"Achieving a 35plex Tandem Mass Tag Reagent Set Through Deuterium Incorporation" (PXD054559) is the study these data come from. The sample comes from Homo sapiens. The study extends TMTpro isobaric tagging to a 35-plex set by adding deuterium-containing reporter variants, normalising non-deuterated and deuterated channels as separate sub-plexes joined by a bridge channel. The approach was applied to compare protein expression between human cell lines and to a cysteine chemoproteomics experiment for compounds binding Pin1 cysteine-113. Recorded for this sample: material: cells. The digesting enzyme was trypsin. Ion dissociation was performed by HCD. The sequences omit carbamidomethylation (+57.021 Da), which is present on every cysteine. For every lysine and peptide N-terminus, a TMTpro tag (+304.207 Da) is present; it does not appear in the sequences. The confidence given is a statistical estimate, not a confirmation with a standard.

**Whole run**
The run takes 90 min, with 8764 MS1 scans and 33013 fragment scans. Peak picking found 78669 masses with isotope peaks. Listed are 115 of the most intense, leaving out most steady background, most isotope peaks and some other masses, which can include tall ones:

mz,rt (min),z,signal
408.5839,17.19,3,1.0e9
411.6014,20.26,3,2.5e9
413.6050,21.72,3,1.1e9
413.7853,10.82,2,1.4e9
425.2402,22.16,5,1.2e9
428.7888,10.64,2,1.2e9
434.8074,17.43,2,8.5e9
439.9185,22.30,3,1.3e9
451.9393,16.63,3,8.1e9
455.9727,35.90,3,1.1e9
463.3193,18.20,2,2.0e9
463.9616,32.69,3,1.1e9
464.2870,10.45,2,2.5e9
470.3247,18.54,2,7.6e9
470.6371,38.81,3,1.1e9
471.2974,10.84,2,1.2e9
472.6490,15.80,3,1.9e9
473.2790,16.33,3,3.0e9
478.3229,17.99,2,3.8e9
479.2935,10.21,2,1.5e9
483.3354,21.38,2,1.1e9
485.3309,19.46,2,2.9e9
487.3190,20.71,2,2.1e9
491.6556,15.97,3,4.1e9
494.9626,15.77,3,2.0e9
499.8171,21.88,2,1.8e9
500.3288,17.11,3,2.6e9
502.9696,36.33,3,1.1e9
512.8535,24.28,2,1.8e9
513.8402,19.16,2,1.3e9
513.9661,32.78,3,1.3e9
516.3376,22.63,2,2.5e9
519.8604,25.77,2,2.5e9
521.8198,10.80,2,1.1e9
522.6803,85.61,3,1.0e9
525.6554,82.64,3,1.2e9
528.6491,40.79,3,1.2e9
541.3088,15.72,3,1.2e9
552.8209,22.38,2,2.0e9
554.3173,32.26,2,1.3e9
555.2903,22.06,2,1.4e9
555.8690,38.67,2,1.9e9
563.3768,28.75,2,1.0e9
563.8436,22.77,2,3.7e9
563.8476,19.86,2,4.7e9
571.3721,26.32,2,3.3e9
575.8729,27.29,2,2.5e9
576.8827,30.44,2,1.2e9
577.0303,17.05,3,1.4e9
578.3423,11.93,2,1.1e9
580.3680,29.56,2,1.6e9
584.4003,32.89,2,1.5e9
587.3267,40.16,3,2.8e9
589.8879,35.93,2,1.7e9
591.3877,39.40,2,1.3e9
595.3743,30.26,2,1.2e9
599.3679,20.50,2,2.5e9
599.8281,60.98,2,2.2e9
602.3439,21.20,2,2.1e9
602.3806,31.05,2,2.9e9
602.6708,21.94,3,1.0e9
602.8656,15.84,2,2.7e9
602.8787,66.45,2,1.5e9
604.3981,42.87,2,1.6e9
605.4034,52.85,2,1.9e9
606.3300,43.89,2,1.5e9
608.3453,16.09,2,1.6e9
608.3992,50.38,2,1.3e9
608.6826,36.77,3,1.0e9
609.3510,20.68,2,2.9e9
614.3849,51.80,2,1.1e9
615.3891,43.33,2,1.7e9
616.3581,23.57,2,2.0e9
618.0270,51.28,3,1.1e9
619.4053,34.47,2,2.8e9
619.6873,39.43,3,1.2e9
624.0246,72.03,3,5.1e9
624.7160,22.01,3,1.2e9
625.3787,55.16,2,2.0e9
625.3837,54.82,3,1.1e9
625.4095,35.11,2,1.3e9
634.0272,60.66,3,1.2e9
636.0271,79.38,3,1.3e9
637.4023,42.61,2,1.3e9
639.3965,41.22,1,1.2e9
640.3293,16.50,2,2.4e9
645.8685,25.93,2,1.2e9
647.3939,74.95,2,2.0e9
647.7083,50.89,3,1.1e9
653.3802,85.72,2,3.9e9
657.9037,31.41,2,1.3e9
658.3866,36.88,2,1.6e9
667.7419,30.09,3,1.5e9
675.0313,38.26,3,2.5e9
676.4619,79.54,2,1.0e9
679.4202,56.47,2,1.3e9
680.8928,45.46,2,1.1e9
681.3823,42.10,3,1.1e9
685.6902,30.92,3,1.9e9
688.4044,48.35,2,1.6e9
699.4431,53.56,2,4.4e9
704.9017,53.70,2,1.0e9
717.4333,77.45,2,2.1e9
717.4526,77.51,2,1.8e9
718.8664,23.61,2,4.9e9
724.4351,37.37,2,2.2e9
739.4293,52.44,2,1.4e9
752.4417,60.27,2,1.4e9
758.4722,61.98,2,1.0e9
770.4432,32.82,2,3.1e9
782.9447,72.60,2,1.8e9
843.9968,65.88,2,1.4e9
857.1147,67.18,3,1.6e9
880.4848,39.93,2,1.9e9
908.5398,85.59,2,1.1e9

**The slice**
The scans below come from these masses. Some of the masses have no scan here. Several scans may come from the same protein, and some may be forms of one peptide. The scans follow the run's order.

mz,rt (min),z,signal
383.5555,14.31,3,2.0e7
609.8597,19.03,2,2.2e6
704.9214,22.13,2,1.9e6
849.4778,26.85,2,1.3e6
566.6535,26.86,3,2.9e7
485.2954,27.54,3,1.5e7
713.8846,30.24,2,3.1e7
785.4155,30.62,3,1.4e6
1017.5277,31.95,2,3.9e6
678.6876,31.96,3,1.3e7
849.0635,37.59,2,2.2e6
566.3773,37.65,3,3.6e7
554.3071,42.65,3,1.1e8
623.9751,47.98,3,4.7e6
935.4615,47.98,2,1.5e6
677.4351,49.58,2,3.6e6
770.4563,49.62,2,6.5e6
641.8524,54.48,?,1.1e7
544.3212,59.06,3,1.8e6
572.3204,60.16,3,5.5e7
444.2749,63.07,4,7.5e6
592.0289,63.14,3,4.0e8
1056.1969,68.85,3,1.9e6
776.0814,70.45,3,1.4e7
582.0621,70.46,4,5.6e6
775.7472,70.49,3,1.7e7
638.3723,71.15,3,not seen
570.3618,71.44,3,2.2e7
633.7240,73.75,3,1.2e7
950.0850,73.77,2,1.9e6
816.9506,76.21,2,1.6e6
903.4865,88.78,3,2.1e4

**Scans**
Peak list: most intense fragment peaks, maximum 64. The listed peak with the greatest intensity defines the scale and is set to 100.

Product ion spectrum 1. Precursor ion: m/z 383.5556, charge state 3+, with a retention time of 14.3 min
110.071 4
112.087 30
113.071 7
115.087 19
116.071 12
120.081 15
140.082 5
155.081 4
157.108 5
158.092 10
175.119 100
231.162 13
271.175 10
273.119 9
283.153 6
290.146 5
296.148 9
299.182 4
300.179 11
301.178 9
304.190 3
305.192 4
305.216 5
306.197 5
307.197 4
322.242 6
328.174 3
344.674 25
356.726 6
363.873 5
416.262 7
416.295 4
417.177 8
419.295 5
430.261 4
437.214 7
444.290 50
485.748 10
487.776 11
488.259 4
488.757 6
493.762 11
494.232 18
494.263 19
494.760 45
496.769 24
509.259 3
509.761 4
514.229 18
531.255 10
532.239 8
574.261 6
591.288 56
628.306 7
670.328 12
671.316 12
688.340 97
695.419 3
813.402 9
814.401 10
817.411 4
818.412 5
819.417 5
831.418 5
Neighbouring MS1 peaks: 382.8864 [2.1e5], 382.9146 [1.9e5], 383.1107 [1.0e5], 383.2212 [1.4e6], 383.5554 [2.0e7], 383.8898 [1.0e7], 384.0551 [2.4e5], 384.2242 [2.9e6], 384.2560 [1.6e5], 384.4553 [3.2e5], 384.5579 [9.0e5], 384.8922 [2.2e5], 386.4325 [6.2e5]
Call: RPPGFDR (very high)
Annotated peaks: y1 at 175.119, y2 at 290.146, y3 at 437.214, y4 at 494.232, y5 at 591.288, y5^2+ at 296.148, y6 at 688.340, y6^2+ at 344.674, b1^2+ at 231.162, b4^2+ at 356.726, b5^2+ at 430.261, b6^2+ at 487.776, y1-18 at 157.108, y1-17 at 158.092, y2-17 at 273.119, y5-17 at 574.261, y6-18 at 670.328, y6-17 at 671.316, b2-17^2+ at 271.175, b4-17 at 695.419, internal-PG at 155.081, internal-PGFD at 417.177, internal-PPGFD at 514.229, imm R-17 at 112.087, imm F at 120.081, whole tag at 305.216

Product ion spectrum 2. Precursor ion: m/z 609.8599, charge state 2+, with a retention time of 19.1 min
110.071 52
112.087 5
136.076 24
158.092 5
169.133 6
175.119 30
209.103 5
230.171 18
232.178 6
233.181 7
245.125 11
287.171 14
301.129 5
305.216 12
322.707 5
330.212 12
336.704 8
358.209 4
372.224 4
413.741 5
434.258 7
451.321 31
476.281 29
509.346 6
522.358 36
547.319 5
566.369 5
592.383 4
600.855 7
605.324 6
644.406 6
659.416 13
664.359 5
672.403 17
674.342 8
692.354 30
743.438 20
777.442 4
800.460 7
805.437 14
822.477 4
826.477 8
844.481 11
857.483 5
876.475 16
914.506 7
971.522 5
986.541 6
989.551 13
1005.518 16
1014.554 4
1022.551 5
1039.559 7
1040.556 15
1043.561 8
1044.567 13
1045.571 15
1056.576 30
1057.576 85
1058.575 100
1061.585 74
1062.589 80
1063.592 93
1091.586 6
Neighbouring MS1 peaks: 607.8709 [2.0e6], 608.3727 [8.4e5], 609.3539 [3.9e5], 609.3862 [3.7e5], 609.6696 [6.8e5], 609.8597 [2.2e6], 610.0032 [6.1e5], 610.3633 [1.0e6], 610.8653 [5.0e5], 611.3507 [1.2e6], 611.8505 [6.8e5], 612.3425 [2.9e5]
Call: GGGPVATLSR (high)
Annotated peaks: y1 at 175.119, y5 at 547.319, y7^2+ at 372.224, y8 at 800.460, y9 at 857.483, b3 at 476.281, b5 at 672.403, b6 at 743.438, b7 at 844.481, y1-17 at 158.092, y2-17 at 245.125, y3-17 at 358.209, b7-18 at 826.477, a5 at 644.406, precursor-18^2+ at 600.855, imm R-17 at 112.087, whole tag at 305.216
Probably mixed in: EGGGSLAEYHAK, charge 3, m/z 609.67; its peaks: y1 at 451.321, y2 at 522.358, b4 at 605.324, y3 at 659.416, b5 at 692.354, b6 at 805.437, y4 at 822.477, b7 at 876.475, b8 at 1005.518

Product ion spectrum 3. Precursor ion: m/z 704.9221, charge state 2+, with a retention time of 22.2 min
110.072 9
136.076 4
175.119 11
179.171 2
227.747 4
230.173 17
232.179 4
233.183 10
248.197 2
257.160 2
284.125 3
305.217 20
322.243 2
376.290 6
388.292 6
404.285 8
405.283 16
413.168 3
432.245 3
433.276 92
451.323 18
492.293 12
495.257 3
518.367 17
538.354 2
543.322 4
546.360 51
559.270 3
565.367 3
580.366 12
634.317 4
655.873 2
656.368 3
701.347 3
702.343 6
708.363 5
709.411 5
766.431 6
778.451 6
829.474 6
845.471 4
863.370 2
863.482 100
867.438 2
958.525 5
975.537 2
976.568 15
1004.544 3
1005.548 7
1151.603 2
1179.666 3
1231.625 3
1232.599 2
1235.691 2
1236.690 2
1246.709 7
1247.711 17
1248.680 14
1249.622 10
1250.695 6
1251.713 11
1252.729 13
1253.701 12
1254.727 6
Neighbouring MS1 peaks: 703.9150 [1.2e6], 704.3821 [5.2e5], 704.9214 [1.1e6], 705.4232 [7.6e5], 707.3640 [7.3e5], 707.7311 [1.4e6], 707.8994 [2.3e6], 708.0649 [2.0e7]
Call: QIPGEEK (very high)
Annotated peaks: y1 at 451.323, y2 at 580.366, y3 at 709.411, y4 at 766.431, y5 at 863.482, y5^2+ at 432.245, y6 at 976.568, b1 at 433.276, b2 at 546.360, b5 at 829.474, b6 at 958.525, y5-18 at 845.471, a1 at 405.283, a2 at 518.367, internal-PGE at 284.125, internal-PGEE at 413.168, whole tag at 305.217

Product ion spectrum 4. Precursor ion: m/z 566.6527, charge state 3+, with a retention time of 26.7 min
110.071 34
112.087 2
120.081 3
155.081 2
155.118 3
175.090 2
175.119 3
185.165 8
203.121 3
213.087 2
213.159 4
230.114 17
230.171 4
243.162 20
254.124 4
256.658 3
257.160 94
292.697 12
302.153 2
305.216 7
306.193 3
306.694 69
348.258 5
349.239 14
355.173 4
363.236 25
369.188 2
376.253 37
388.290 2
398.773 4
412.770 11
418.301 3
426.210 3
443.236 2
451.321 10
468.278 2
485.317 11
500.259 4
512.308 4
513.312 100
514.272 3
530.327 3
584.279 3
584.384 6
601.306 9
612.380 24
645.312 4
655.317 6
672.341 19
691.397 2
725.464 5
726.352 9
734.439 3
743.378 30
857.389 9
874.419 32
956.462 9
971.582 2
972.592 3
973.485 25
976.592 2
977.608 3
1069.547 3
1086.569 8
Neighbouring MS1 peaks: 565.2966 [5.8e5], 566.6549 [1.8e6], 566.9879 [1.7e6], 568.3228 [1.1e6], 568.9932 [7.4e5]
Call: AHVIVMAATNRPN (very high)
Annotated peaks: y2 at 230.114, y4 at 500.259, y5 at 601.306, y6 at 672.341, y7 at 743.378, y8 at 874.419, y9 at 973.485, y10 at 1086.569, b1 at 376.253, b2 at 513.312, b2^2+ at 257.160, b3 at 612.380, b3^2+ at 306.694, b4 at 725.464, b4^2+ at 363.236, b5^2+ at 412.770, y2-17 at 213.087, y3-17 at 369.188, y5-17 at 584.279, y6-17 at 655.317, y7-17 at 726.352, y8-17 at 857.389, y9-17 at 956.462, y10-17 at 1069.547, a1 at 348.258, a2 at 485.317, a3 at 584.384, internal-VI-28 at 185.165, internal-VI at 213.159, internal-VMA at 302.153, internal-ATNR at 443.236, imm H at 110.071, imm R-17 at 112.087, whole tag at 305.216

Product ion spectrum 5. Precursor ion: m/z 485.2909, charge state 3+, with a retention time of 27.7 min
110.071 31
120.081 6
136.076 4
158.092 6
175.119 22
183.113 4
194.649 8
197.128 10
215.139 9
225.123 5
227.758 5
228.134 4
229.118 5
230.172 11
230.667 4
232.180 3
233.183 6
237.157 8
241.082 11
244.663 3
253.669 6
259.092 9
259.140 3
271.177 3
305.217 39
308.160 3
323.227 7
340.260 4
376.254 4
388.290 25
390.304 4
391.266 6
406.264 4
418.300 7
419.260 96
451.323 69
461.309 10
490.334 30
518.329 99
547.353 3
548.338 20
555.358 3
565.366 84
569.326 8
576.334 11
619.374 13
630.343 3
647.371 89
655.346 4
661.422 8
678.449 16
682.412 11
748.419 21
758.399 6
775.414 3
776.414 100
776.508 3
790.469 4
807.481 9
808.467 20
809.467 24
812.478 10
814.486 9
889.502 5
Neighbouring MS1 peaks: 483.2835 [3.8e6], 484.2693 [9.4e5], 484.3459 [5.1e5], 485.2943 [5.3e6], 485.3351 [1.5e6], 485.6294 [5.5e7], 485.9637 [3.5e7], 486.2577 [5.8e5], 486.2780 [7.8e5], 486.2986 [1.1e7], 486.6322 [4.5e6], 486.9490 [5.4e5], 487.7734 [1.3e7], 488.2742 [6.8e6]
Call: NVEELNK (very high)
Annotated peaks: y1 at 451.323, y2 at 565.366, y3 at 678.449, b1 at 419.260, b2 at 518.329, b3 at 647.371, b4 at 776.414, b5 at 889.502, y2-18 at 547.353, y2-17 at 548.338, y3-17 at 661.422, y4-17 at 790.469, b3-17 at 630.343, b4-18 at 758.399, a1 at 391.266, a2 at 490.334, a3 at 619.374, a4 at 748.419, internal-LN at 228.134, internal-VE at 229.118, internal-EE-18 at 241.082, internal-EE at 259.092, whole tag at 305.217

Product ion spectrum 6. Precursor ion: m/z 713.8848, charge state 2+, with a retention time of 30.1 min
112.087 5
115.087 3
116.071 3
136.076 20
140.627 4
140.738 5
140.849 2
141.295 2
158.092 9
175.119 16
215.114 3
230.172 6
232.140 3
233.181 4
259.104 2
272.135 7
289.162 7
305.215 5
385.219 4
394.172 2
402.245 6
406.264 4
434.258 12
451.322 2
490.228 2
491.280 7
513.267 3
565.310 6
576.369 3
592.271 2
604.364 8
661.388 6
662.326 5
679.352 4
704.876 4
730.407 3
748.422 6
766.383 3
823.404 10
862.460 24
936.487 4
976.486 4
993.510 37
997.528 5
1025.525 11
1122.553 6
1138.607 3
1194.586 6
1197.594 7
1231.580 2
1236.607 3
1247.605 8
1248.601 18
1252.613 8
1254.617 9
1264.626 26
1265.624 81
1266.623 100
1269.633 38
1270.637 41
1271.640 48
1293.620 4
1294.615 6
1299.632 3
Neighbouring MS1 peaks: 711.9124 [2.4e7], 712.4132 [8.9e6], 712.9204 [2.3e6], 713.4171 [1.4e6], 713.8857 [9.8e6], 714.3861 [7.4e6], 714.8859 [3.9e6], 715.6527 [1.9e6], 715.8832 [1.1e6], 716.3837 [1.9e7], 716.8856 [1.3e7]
Call: EGLGSNYLGGR (very high)
Annotated peaks: y1 at 175.119, y2 at 232.140, y3 at 289.162, y4 at 402.245, y5 at 565.310, y6 at 679.352, y7 at 766.383, y8 at 823.404, y9 at 936.487, y10 at 993.510, b1 at 434.258, b2 at 491.280, b3 at 604.364, b4 at 661.388, b5 at 748.422, b6 at 862.460, b7 at 1025.525, b8 at 1138.607, y1-17 at 158.092, y2-17 at 215.114, y3-17 at 272.135, y4-17 at 385.219, y6-17 at 662.326, y10-17 at 976.486, b5-18 at 730.407, a1 at 406.264, a3 at 576.369, a7 at 997.528, precursor-18^2+ at 704.876, internal-GSN at 259.104, imm R-17 at 112.087, imm Y at 136.076, whole tag at 305.215

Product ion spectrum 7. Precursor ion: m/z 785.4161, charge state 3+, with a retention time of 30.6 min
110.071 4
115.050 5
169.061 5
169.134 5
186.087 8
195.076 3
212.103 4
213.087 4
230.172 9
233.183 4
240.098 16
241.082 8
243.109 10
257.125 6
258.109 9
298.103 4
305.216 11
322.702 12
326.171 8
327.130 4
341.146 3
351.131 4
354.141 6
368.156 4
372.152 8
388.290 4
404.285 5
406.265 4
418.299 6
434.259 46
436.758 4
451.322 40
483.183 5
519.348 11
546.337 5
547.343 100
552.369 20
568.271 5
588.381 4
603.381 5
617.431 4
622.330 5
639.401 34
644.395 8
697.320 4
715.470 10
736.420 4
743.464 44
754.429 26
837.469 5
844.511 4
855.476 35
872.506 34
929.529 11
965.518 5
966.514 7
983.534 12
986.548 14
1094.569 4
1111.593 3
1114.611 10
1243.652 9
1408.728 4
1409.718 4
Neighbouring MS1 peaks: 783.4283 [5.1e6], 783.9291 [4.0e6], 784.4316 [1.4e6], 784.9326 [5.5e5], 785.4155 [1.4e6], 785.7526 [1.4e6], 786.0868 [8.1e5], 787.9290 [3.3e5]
Call: EIPVEGGQEQQTDSTK (very high)
Annotated peaks: y1 at 451.322, y2 at 552.369, y3 at 639.401, y4 at 754.429, y5 at 855.476, y6 at 983.534, y7 at 1111.593, b1 at 434.259, b2 at 547.343, b3 at 644.395, b4 at 743.464, b5 at 872.506, b6 at 929.529, b7 at 986.548, b8 at 1114.611, b9 at 1243.652, y4-18 at 736.420, y5-18 at 837.469, y6-18 at 965.518, y6-17 at 966.514, y7-17 at 1094.569, a1 at 406.265, a2 at 519.348, a4 at 715.470, a5 at 844.511, internal-GG at 115.050, internal-GQ at 186.087, internal-QE-18 at 240.098, internal-GGQ at 243.109, internal-QQ at 257.125, internal-QE at 258.109, internal-PVE at 326.171, internal-EGGQ at 372.152, internal-PVEGGQ at 568.271, whole tag at 305.216

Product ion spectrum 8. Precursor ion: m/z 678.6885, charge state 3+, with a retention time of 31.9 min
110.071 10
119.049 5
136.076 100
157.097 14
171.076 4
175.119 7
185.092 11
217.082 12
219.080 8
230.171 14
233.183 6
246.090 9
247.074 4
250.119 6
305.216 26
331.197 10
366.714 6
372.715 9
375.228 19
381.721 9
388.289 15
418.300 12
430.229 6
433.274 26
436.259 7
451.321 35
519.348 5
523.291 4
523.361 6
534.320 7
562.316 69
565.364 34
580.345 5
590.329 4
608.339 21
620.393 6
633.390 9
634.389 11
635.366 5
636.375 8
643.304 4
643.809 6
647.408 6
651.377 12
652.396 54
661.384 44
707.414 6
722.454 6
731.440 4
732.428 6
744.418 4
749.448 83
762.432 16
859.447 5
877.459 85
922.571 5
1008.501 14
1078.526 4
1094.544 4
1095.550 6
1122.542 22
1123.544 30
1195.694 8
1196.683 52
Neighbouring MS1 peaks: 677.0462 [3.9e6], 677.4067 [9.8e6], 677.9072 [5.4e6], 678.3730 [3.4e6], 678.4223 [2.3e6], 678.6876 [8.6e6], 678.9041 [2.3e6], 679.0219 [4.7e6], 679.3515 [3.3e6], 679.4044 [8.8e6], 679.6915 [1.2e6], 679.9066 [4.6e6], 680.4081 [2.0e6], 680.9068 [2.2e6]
Call: QEVTDMNYPSNK (very high)
Annotated peaks: y1 at 451.321, y2 at 565.364, y3 at 652.396, y4 at 749.448, y4^2+ at 375.228, b1 at 433.274, b2 at 562.316, b3 at 661.384, b4 at 762.432, b5 at 877.459, b6 at 1008.501, b7 at 1122.542, y3-18 at 634.389, y3-17 at 635.366, y4-18 at 731.440, y4-17 at 732.428, y4-17^2+ at 366.714, b4-18 at 744.418, b5-18 at 859.447, a2 at 534.320, a3 at 633.390, a7 at 1094.544, internal-PS-28 at 157.097, internal-PS at 185.092, internal-TD at 217.082, internal-DM-28 at 219.080, internal-MN at 246.090, internal-DM at 247.074, imm Y at 136.076, whole tag at 305.216, b7 isotope at 1123.544

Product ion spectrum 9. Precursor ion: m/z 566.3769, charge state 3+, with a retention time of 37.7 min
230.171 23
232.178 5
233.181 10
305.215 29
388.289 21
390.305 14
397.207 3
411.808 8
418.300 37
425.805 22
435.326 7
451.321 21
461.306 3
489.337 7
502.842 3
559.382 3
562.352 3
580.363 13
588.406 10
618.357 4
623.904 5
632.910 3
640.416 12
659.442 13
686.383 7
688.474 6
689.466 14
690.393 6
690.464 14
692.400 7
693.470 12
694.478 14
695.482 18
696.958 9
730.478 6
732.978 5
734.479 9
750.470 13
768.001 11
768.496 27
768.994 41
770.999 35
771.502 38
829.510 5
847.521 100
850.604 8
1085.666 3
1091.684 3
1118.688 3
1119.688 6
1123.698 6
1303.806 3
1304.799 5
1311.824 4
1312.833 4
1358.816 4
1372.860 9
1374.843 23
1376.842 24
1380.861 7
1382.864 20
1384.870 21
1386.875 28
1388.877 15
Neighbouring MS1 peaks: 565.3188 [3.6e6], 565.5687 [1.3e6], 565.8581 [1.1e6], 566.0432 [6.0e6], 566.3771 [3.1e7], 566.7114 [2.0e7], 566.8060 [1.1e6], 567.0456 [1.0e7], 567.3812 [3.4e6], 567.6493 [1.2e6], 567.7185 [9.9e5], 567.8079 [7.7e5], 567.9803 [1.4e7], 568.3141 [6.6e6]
Call: LKPGLEK (very high)
Annotated peaks: y1 at 451.321, y2 at 580.363, y4 at 750.470, y5 at 847.521, y6^2+ at 640.416, b1 at 418.300, b2 at 850.604, b2^2+ at 425.805, b4^2+ at 502.842, b5^2+ at 559.382, b6^2+ at 623.904, y2-18 at 562.352, y5-18 at 829.510, a1 at 390.305, internal-PGLE at 397.207, whole tag at 305.215

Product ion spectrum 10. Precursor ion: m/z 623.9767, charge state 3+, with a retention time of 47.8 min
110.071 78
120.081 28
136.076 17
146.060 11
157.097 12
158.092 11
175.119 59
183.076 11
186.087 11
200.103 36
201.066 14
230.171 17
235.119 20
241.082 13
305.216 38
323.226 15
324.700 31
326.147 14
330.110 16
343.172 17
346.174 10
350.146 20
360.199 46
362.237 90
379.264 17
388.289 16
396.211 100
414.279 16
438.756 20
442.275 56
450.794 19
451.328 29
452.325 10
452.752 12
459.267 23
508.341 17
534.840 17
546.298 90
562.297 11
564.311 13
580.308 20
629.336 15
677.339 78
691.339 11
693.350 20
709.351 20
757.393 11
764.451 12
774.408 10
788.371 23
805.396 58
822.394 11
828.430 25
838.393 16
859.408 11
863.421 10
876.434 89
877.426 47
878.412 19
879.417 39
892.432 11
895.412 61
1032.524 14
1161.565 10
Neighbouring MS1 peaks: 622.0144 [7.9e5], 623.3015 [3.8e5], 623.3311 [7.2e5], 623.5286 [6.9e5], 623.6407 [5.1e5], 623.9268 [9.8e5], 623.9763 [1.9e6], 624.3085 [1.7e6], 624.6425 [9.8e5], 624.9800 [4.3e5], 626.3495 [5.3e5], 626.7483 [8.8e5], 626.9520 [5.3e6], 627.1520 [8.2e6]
Call: GW[Dioxidation]EEGVAQMSVGQR (high)
Annotated peaks: y1 at 175.119, y3 at 360.199, y4 at 459.267, y5 at 546.298, y6 at 677.339, y7 at 805.396, y8 at 876.434, y10 at 1032.524, y11 at 1161.565, b1 at 362.237, b2 at 580.308, b3 at 709.351, b4 at 838.393, b5 at 895.412, y1-17 at 158.092, y3-17 at 343.172, y7-17 at 788.371, y8-17 at 859.408, b2-18 at 562.297, b3-18 at 691.339, internal-GV at 157.097, internal-GQ at 186.087, internal-AQ at 200.103, whole tag at 305.216

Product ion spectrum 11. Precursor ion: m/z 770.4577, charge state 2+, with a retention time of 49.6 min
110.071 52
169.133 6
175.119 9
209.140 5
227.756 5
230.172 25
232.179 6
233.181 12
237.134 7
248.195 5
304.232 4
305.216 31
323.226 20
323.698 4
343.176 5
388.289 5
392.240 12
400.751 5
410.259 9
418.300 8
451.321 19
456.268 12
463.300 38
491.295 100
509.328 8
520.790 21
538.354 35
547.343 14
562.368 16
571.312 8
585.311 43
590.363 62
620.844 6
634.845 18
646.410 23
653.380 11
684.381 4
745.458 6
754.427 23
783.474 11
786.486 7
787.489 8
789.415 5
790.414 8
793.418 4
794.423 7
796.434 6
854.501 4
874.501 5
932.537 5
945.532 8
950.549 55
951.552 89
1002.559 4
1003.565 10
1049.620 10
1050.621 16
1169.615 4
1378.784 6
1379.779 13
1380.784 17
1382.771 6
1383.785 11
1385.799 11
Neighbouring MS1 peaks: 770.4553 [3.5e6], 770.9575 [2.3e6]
Call: WVPVTDSK (very high)
Annotated peaks: y1 at 451.321, y2 at 538.354, y3 at 653.380, y4 at 754.427, y6 at 950.549, y7 at 1049.620, b1 at 491.295, b2 at 590.363, b4 at 786.486, b6 at 1002.559, y6-18 at 932.537, a1 at 463.300, a2 at 562.368, whole tag at 305.216

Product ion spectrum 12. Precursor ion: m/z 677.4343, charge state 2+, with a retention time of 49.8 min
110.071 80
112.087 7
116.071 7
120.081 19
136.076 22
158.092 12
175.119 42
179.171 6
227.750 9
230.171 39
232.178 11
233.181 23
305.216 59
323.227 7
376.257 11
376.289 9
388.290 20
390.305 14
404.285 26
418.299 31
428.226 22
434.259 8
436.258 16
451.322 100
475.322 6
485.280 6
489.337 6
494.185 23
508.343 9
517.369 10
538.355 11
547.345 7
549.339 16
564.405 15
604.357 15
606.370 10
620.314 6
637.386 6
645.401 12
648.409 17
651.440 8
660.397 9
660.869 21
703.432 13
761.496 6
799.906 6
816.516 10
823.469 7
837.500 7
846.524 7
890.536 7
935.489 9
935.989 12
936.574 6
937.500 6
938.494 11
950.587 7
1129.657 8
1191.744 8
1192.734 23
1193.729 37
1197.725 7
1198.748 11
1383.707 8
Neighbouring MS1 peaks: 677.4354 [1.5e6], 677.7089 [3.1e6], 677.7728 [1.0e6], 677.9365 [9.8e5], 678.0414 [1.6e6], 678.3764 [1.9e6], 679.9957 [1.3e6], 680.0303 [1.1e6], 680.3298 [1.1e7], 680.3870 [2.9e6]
Call: LEGVISK (very low); alternatively LEGVLSK (very low); alternatively IEGVISK (very low)
Annotated peaks, taking the likeliest candidate: y1 at 451.322, y2 at 538.355, y3 at 651.440, y6 at 936.574, b1 at 418.299, b2 at 547.345, b3 at 604.357, b4 at 703.432, b5 at 816.516, a1 at 390.305, whole tag at 305.216

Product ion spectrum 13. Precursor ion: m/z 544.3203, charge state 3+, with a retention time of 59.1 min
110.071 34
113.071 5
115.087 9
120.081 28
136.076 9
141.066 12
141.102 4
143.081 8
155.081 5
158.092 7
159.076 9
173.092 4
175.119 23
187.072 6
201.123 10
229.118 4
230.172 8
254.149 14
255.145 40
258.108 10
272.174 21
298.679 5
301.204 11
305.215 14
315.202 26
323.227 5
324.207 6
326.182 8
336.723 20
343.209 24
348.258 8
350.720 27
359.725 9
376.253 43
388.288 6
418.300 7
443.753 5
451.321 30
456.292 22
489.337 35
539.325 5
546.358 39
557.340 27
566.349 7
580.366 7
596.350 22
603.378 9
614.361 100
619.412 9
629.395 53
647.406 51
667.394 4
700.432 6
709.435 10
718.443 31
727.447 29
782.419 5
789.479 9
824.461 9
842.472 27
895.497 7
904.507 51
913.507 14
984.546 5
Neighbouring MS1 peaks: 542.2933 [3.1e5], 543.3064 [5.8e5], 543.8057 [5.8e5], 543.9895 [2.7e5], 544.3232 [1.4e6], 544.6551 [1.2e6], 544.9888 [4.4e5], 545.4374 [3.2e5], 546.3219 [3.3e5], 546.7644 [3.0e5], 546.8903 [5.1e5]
Call: ALGTAADLGTLAPR (very high)
Annotated peaks: y1 at 175.119, y2 at 272.174, y3 at 343.209, y4 at 456.292, y5 at 557.340, y6 at 614.361, y7 at 727.447, y8 at 842.472, y9 at 913.507, y10 at 984.546, b1 at 376.253, b2 at 489.337, b3 at 546.358, b4 at 647.406, b5 at 718.443, b6 at 789.479, b7 at 904.507, y1-17 at 158.092, y2-17 at 255.145, y3-17 at 326.182, y5-18 at 539.325, y6-18 at 596.350, y6-18^2+ at 298.679, y7-18 at 709.435, y8-18 at 824.461, y9-18 at 895.497, b4-18 at 629.395, b5-18 at 700.432, a1 at 348.258, a4 at 619.412, internal-AA-28 at 115.087, internal-GT-18 at 141.066, internal-AA at 143.081, internal-TA-18 at 155.081, internal-GT at 159.076, internal-TA at 173.092, internal-AD at 187.072, internal-DL-28 at 201.123, internal-DL at 229.118, internal-AAD at 258.108, whole tag at 305.215

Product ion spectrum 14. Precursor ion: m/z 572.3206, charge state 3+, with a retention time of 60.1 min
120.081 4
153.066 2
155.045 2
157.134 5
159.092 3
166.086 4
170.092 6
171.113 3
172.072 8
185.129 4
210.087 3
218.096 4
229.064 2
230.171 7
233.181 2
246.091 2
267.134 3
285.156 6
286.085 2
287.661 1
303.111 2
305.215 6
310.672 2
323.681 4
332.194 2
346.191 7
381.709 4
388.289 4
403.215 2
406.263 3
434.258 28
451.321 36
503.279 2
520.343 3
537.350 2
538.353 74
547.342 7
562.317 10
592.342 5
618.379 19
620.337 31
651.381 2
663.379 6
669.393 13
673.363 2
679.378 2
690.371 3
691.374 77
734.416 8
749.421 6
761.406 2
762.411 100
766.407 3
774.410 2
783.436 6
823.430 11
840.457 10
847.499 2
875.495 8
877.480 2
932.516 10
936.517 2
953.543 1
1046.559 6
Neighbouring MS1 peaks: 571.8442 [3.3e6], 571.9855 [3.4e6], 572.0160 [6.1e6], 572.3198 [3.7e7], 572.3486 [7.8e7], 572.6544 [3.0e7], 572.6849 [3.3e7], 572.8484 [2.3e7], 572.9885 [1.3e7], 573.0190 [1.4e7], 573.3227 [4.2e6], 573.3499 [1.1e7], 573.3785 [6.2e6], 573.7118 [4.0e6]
Call: EWAALGNMSK (very high)
Annotated peaks: y1 at 451.321, y2 at 538.353, y3 at 669.393, y4 at 783.436, y5 at 840.457, y6 at 953.543, b1 at 434.258, b2 at 620.337, b3 at 691.374, b4 at 762.411, b5 at 875.495, b6 at 932.516, b7 at 1046.559, y2-18 at 520.343, y3-18 at 651.381, y4-17 at 766.407, y5-17 at 823.430, y6-17 at 936.517, b3-18 at 673.363, a1 at 406.263, a2 at 592.342, a3 at 663.379, a4 at 734.416, a5 at 847.499, internal-AL-28 at 157.134, internal-LG at 171.113, internal-GN at 172.072, internal-AL at 185.129, internal-NM-28 at 218.096, internal-NM at 246.091, internal-LGN at 285.156, internal-GNM at 303.111, imm W at 159.092, whole tag at 305.215

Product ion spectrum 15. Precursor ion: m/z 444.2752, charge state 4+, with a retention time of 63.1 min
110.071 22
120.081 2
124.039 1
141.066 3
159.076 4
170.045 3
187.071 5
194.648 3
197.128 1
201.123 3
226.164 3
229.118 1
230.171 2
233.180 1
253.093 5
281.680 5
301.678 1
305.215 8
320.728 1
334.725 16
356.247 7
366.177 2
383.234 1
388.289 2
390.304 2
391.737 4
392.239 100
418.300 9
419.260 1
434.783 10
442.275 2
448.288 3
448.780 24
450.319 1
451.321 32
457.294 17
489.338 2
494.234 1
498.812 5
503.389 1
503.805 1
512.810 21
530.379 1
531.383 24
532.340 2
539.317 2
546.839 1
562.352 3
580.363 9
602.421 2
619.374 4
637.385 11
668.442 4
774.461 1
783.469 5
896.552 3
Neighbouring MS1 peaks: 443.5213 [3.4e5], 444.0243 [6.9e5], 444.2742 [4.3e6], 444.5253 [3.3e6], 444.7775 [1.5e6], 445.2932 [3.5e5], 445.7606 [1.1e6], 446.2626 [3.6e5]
Call: LLHDLQIGEK (very high)
Annotated peaks: y1 at 451.321, y1^2+ at 226.164, y2 at 580.363, y3 at 637.385, b1 at 418.300, b2 at 531.383, b3 at 668.442, b3^2+ at 334.725, b4 at 783.469, b4^2+ at 392.239, b5 at 896.552, b5^2+ at 448.780, b6^2+ at 512.810, y2-18 at 562.352, y2-18^2+ at 281.680, y3-18 at 619.374, b4-18^2+ at 383.234, b6-18^2+ at 503.805, a1 at 390.304, a2 at 503.389, internal-GE-28 at 159.076, internal-GE at 187.071, internal-DL-28 at 201.123, internal-DL at 229.118, internal-HD at 253.093, internal-LHD at 366.177, internal-HDLQ at 494.234, imm H at 110.071, whole tag at 305.215

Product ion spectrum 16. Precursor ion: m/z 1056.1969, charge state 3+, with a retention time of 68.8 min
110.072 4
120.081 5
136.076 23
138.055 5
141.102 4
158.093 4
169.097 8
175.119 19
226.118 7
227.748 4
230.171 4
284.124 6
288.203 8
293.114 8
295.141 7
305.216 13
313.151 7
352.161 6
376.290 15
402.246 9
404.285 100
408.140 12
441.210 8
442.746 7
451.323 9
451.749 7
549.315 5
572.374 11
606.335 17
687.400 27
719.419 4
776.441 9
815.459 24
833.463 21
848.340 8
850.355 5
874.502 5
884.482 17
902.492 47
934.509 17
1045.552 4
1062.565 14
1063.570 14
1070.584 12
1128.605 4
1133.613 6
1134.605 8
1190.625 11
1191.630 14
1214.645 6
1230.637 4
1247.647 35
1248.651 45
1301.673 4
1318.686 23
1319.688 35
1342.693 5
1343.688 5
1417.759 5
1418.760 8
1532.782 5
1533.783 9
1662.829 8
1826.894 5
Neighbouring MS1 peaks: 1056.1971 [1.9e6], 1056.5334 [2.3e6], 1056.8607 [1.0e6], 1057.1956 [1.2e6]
Call: VPADQSPAGSGAYEDVAGGAQTGGLGFNLR (very high)
Annotated peaks: y1 at 175.119, y2 at 288.203, y3 at 402.246, y4 at 549.315, y5 at 606.335, y6 at 719.419, y7 at 776.441, y8 at 833.463, y9 at 934.509, y10 at 1062.565, y11 at 1133.613, y12 at 1190.625, y13 at 1247.647, y14 at 1318.686, y15 at 1417.759, y16 at 1532.782, b1 at 404.285, b3 at 572.374, b4 at 687.400, b5 at 815.459, b6 at 902.492, b8 at 1070.584, b10 at 1214.645, b12 at 1342.693, y1-17 at 158.093, y10-17 at 1045.552, b6-18 at 884.482, a1 at 376.290, internal-PA-28 at 141.102, internal-PA at 169.097, internal-PAG at 226.118, internal-PAD at 284.124, internal-YE at 293.114, internal-QSP-18 at 295.141, internal-QSP at 313.151, internal-YED at 408.140, internal-PAGSGA at 441.210, imm F at 120.081, imm Y at 136.076, whole tag at 305.216, y10 isotope at 1063.570, y12 isotope at 1191.630, y13 isotope at 1248.651, y14 isotope at 1319.688, b12 isotope at 1343.688, y15 isotope at 1418.760

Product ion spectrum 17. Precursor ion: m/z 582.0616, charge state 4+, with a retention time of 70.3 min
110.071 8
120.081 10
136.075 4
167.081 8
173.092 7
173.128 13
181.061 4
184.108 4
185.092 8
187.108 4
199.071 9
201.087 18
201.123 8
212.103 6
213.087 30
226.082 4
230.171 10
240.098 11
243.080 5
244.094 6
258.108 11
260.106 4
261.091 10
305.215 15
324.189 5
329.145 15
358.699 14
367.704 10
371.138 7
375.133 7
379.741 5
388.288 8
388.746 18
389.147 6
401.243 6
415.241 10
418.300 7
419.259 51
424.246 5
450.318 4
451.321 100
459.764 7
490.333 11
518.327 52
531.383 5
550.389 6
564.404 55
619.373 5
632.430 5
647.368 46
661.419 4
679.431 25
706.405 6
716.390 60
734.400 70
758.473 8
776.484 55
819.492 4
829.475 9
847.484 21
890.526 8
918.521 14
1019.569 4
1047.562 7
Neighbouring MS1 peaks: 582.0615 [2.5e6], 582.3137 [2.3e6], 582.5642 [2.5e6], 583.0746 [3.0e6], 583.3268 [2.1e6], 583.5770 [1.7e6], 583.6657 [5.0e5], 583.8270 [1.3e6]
Call: NVESIAEQMENPDLK (very high)
Annotated peaks: y1 at 451.321, y2 at 564.404, y3 at 679.431, y4 at 776.484, y4^2+ at 388.746, y5 at 890.526, y6 at 1019.569, b1 at 419.259, b2 at 518.327, b3 at 647.368, b4 at 734.400, b5 at 847.484, b6 at 918.521, b7 at 1047.562, y3-18 at 661.419, y4-18 at 758.473, y4-18^2+ at 379.741, b4-18 at 716.390, b5-18 at 829.475, a2 at 490.333, a3 at 619.373, a4 at 706.405, a5 at 819.492, internal-AE-28 at 173.092, internal-SI-28 at 173.128, internal-NP-28 at 184.108, internal-PD-28 at 185.092, internal-AE at 201.087, internal-SI at 201.123, internal-NP at 212.103, internal-PD at 213.087, internal-EN-18 at 226.082, internal-EQ-18 at 240.098, internal-ME-18 at 243.080, internal-EN at 244.094, internal-EQ at 258.108, internal-QM at 260.106, internal-ME at 261.091, internal-AEQ at 329.145, internal-EQM-18 at 371.138, internal-MEN at 375.133, internal-EQM at 389.147, whole tag at 305.215

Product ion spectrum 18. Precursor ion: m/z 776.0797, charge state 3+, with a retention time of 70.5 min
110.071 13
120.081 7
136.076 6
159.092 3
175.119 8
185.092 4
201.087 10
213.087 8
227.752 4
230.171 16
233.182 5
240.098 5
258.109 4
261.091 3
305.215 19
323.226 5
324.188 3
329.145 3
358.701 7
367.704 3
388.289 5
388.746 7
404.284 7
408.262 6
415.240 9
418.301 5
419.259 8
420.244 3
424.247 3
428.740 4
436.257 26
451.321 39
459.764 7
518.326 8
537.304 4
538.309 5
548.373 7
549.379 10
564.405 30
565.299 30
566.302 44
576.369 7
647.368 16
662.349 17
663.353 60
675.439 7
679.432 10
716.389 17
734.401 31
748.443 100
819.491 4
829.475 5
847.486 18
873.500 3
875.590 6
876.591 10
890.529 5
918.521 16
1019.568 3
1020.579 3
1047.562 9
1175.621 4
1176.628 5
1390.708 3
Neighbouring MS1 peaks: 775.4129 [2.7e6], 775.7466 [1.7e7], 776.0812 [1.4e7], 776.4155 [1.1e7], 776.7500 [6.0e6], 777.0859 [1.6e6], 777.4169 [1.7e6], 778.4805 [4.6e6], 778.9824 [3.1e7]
Call: NVESIAEQMENPDLK at M+1 (high)
Annotated peaks: y1 at 451.321, y2 at 564.405, y3 at 679.432, y4^2+ at 388.746, y5 at 890.529, y6 at 1019.568, b1 at 419.259, b2 at 518.326, b3 at 647.368, b4 at 734.401, b5 at 847.486, b6 at 918.521, b7 at 1047.562, b8 at 1175.621, y5-17 at 873.500, b4-18 at 716.389, b5-18 at 829.475, a5 at 819.491, internal-AEQ at 329.145, whole tag at 305.215, y6 isotope at 1020.579, b8 isotope at 1176.628

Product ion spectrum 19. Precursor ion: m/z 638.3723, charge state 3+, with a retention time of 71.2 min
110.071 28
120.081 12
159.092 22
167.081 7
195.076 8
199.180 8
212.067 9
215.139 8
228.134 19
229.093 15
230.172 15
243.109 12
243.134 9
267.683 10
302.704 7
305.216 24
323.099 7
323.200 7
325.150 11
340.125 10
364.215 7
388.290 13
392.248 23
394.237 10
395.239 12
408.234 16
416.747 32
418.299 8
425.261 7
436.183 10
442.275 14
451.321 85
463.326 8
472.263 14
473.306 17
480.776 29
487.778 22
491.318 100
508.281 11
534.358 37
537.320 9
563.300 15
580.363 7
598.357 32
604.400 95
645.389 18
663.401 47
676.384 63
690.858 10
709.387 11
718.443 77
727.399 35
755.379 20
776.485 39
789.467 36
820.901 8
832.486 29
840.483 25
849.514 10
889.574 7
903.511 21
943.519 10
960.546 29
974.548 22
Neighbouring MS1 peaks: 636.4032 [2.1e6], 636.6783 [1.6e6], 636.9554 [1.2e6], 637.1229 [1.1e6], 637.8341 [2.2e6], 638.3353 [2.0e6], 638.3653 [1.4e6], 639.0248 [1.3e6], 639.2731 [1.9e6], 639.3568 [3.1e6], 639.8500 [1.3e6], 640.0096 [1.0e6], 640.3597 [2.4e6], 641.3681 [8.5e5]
Call: SVLNNQLLEM[Oxidation]K (very high)
Annotated peaks: y1 at 451.321, y2 at 598.357, y3 at 727.399, y4 at 840.483, b1 at 392.248, b2 at 491.318, b3 at 604.400, b4 at 718.443, b5 at 832.486, b6 at 960.546, y2-64 at 534.358, y3-64 at 663.401, y3-18 at 709.387, y4-64 at 776.485, y5-64 at 889.574, b2-18 at 473.306, b6-17 at 943.519, a2 at 463.326, internal-LE-28 at 215.139, internal-LN at 228.134, internal-NN at 229.093, internal-NQ at 243.109, internal-LE at 243.134, whole tag at 305.216

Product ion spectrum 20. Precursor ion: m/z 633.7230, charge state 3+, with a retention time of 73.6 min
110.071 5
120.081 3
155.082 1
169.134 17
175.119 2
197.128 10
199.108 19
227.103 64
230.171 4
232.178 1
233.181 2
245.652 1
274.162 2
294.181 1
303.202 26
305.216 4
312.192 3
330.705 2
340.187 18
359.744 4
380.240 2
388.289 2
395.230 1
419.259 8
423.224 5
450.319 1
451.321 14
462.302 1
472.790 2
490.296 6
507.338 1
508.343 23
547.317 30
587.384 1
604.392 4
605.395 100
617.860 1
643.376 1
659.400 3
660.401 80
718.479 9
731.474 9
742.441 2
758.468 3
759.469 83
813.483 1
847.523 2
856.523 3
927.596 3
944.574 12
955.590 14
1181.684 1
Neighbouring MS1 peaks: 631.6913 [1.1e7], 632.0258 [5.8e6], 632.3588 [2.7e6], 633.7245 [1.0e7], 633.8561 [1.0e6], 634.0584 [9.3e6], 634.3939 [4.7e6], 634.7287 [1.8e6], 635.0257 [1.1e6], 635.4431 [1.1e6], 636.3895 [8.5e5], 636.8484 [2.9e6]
Call: NAGLVPVPELPGK (very high)
Annotated peaks: y1 at 451.321, y2 at 508.343, y3 at 605.395, y3^2+ at 303.202, y4 at 718.479, y4^2+ at 359.744, y5 at 847.523, y6 at 944.574, y6^2+ at 472.790, b1 at 419.259, b2 at 490.296, b3 at 547.317, b4 at 660.401, b5 at 759.469, b6 at 856.523, b7 at 955.590, b9 at 1181.684, y3-18 at 587.384, b4-17 at 643.376, b5-17 at 742.441, a2 at 462.302, a5 at 731.474, a7 at 927.596, internal-PG at 155.082, internal-VP-28 at 169.134, internal-VP at 197.128, internal-PE-28 at 199.108, internal-PE at 227.103, internal-PVP at 294.181, internal-PEL at 340.187, internal-PVPE at 423.224, whole tag at 305.216

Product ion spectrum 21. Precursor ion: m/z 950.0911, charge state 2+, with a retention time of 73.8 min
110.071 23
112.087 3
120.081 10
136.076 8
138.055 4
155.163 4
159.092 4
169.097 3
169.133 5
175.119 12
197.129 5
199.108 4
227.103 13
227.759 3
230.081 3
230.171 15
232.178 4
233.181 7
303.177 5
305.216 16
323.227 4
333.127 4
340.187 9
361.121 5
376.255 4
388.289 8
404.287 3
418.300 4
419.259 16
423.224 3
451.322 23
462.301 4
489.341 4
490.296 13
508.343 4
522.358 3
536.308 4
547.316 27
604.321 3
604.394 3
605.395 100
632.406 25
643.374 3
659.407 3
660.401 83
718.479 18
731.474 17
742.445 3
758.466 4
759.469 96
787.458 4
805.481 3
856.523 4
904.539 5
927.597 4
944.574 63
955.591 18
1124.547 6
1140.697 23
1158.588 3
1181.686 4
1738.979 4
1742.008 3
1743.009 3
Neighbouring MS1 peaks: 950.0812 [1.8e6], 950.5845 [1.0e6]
Same neutral mass as scan 20, in a different charge state and at about the same time. Shared peaks include that scan's b6, b7, b9, y1, y2, y3, y4 and y6.
Call: NAGLVPVPELPGK (high)
Annotated peaks: y1 at 451.322, y2 at 508.343, y3 at 605.395, y4 at 718.479, y6 at 944.574, y8 at 1140.697, b1 at 419.259, b2 at 490.296, b3 at 547.316, b4 at 660.401, b5 at 759.469, b6 at 856.523, b7 at 955.591, b9 at 1181.686, b4-17 at 643.374, b5-17 at 742.445, a2 at 462.301, a4 at 632.406, a5 at 731.474, a7 at 927.597, internal-VP-28 at 169.133, internal-VP at 197.129, internal-PE-28 at 199.108, internal-PE at 227.103, internal-PEL at 340.187, internal-PVPE at 423.224, internal-PVPEL at 536.308, whole tag at 305.216

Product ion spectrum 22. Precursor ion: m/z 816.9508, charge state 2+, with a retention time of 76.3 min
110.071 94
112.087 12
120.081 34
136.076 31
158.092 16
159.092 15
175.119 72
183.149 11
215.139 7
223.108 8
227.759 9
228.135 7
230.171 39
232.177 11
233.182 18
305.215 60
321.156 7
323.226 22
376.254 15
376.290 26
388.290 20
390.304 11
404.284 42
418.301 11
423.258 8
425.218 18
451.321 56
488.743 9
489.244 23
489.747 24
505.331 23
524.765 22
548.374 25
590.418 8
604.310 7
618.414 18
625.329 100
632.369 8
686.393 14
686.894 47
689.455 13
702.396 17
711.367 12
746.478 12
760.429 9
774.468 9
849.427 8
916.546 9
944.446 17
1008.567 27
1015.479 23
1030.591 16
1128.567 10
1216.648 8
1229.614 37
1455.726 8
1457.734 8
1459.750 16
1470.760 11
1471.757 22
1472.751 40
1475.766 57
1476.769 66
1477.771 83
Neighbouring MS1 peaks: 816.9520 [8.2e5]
Call: VTIAGFDLSSYR (very high)
Annotated peaks: y1 at 175.119, y3 at 425.218, y5 at 625.329, y8 at 944.446, y9 at 1015.479, y10 at 1128.567, y11 at 1229.614, b1 at 404.284, b2 at 505.331, b3 at 618.414, b4 at 689.455, b5 at 746.478, b7 at 1008.567, y1-17 at 158.092, y2-17 at 321.156, a1 at 376.290, a3 at 590.418, imm R-17 at 112.087, imm F at 120.081, imm Y at 136.076, whole tag at 305.215

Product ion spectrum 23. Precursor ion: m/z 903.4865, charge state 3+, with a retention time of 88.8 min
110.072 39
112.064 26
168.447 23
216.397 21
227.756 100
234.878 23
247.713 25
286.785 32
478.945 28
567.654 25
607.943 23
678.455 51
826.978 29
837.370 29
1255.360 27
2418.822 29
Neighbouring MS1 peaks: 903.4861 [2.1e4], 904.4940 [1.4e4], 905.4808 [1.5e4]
Call: unidentified

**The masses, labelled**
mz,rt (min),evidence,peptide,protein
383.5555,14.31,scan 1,RPPGFDR,STT3A
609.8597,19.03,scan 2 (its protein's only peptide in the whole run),GGGPVATLSR,ARVCF (rests on one peptide)
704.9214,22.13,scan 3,QIPGEEK,BRD7
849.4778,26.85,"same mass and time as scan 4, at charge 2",AHVIVMAATNRPN,VCP
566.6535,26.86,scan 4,AHVIVMAATNRPN,VCP
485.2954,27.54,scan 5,NVEELNK,CLIP1
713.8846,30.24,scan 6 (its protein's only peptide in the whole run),EGLGSNYLGGR,FOXRED1 (rests on one peptide)
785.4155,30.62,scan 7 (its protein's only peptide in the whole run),EIPVEGGQEQQTDSTK,RASAL2 (rests on one peptide)
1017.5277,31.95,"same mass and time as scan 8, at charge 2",QEVTDMNYPSNK,SIRT1
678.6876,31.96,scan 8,QEVTDMNYPSNK,SIRT1
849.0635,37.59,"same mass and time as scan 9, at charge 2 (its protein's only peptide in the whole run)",LKPGLEK,CNP (rests on one peptide)
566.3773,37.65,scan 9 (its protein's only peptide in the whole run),LKPGLEK,CNP (rests on one peptide)
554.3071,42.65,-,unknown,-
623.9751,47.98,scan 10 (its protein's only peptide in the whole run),GW[Dioxidation]EEGVAQMSVGQR,FKBP1A (rests on one peptide)
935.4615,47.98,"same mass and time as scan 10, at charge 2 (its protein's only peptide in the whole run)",GW[Dioxidation]EEGVAQMSVGQR,FKBP1A (rests on one peptide)
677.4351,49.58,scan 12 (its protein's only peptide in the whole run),LEGVISK (I or L uncertain),OSBPL10 (or a close relative) (rests on one peptide)
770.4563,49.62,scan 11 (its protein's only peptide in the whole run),WVPVTDSK,BCL7B (rests on one peptide)
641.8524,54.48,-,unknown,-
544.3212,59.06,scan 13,ALGTAADLGTLAPR,LENG9
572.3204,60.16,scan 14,EWAALGNMSK,ACBD3
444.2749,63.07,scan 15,LLHDLQIGEK,RBM25
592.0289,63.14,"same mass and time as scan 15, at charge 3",LLHDLQIGEK,RBM25
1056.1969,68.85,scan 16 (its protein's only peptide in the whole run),VPADQSPAGSGAYEDVAGGAQTGGLGFNLR,PTPN18 (rests on one peptide)
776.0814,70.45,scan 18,NVESIAEQMENPDLK at M+1,SIRT1
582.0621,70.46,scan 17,NVESIAEQMENPDLK,SIRT1
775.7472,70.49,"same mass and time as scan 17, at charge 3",NVESIAEQMENPDLK,SIRT1
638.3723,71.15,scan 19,SVLNNQLLEM[Oxidation]K,CLIP1
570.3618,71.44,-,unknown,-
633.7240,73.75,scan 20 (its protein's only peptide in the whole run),NAGLVPVPELPGK,SNX11 (rests on one peptide)
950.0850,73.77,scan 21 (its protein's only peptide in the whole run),NAGLVPVPELPGK,SNX11 (rests on one peptide)
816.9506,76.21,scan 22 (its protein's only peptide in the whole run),VTIAGFDLSSYR,TPST2 (rests on one peptide)
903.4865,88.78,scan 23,unknown,-

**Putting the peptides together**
- Scans 5 and 19: 2 peptides of CAP-Gly domain-containing linker protein 1 (CLIP1, P30622). These scans cover residues 1133-1139 and 1204-1214 of its 1438 residues.
- Scans 8, 17 and 18: 2 peptides of NAD-dependent protein deacetylase sirtuin-1 (SIRT1, Q96EB6). These scans cover residues 587-601 and 735-746 of its 747 residues.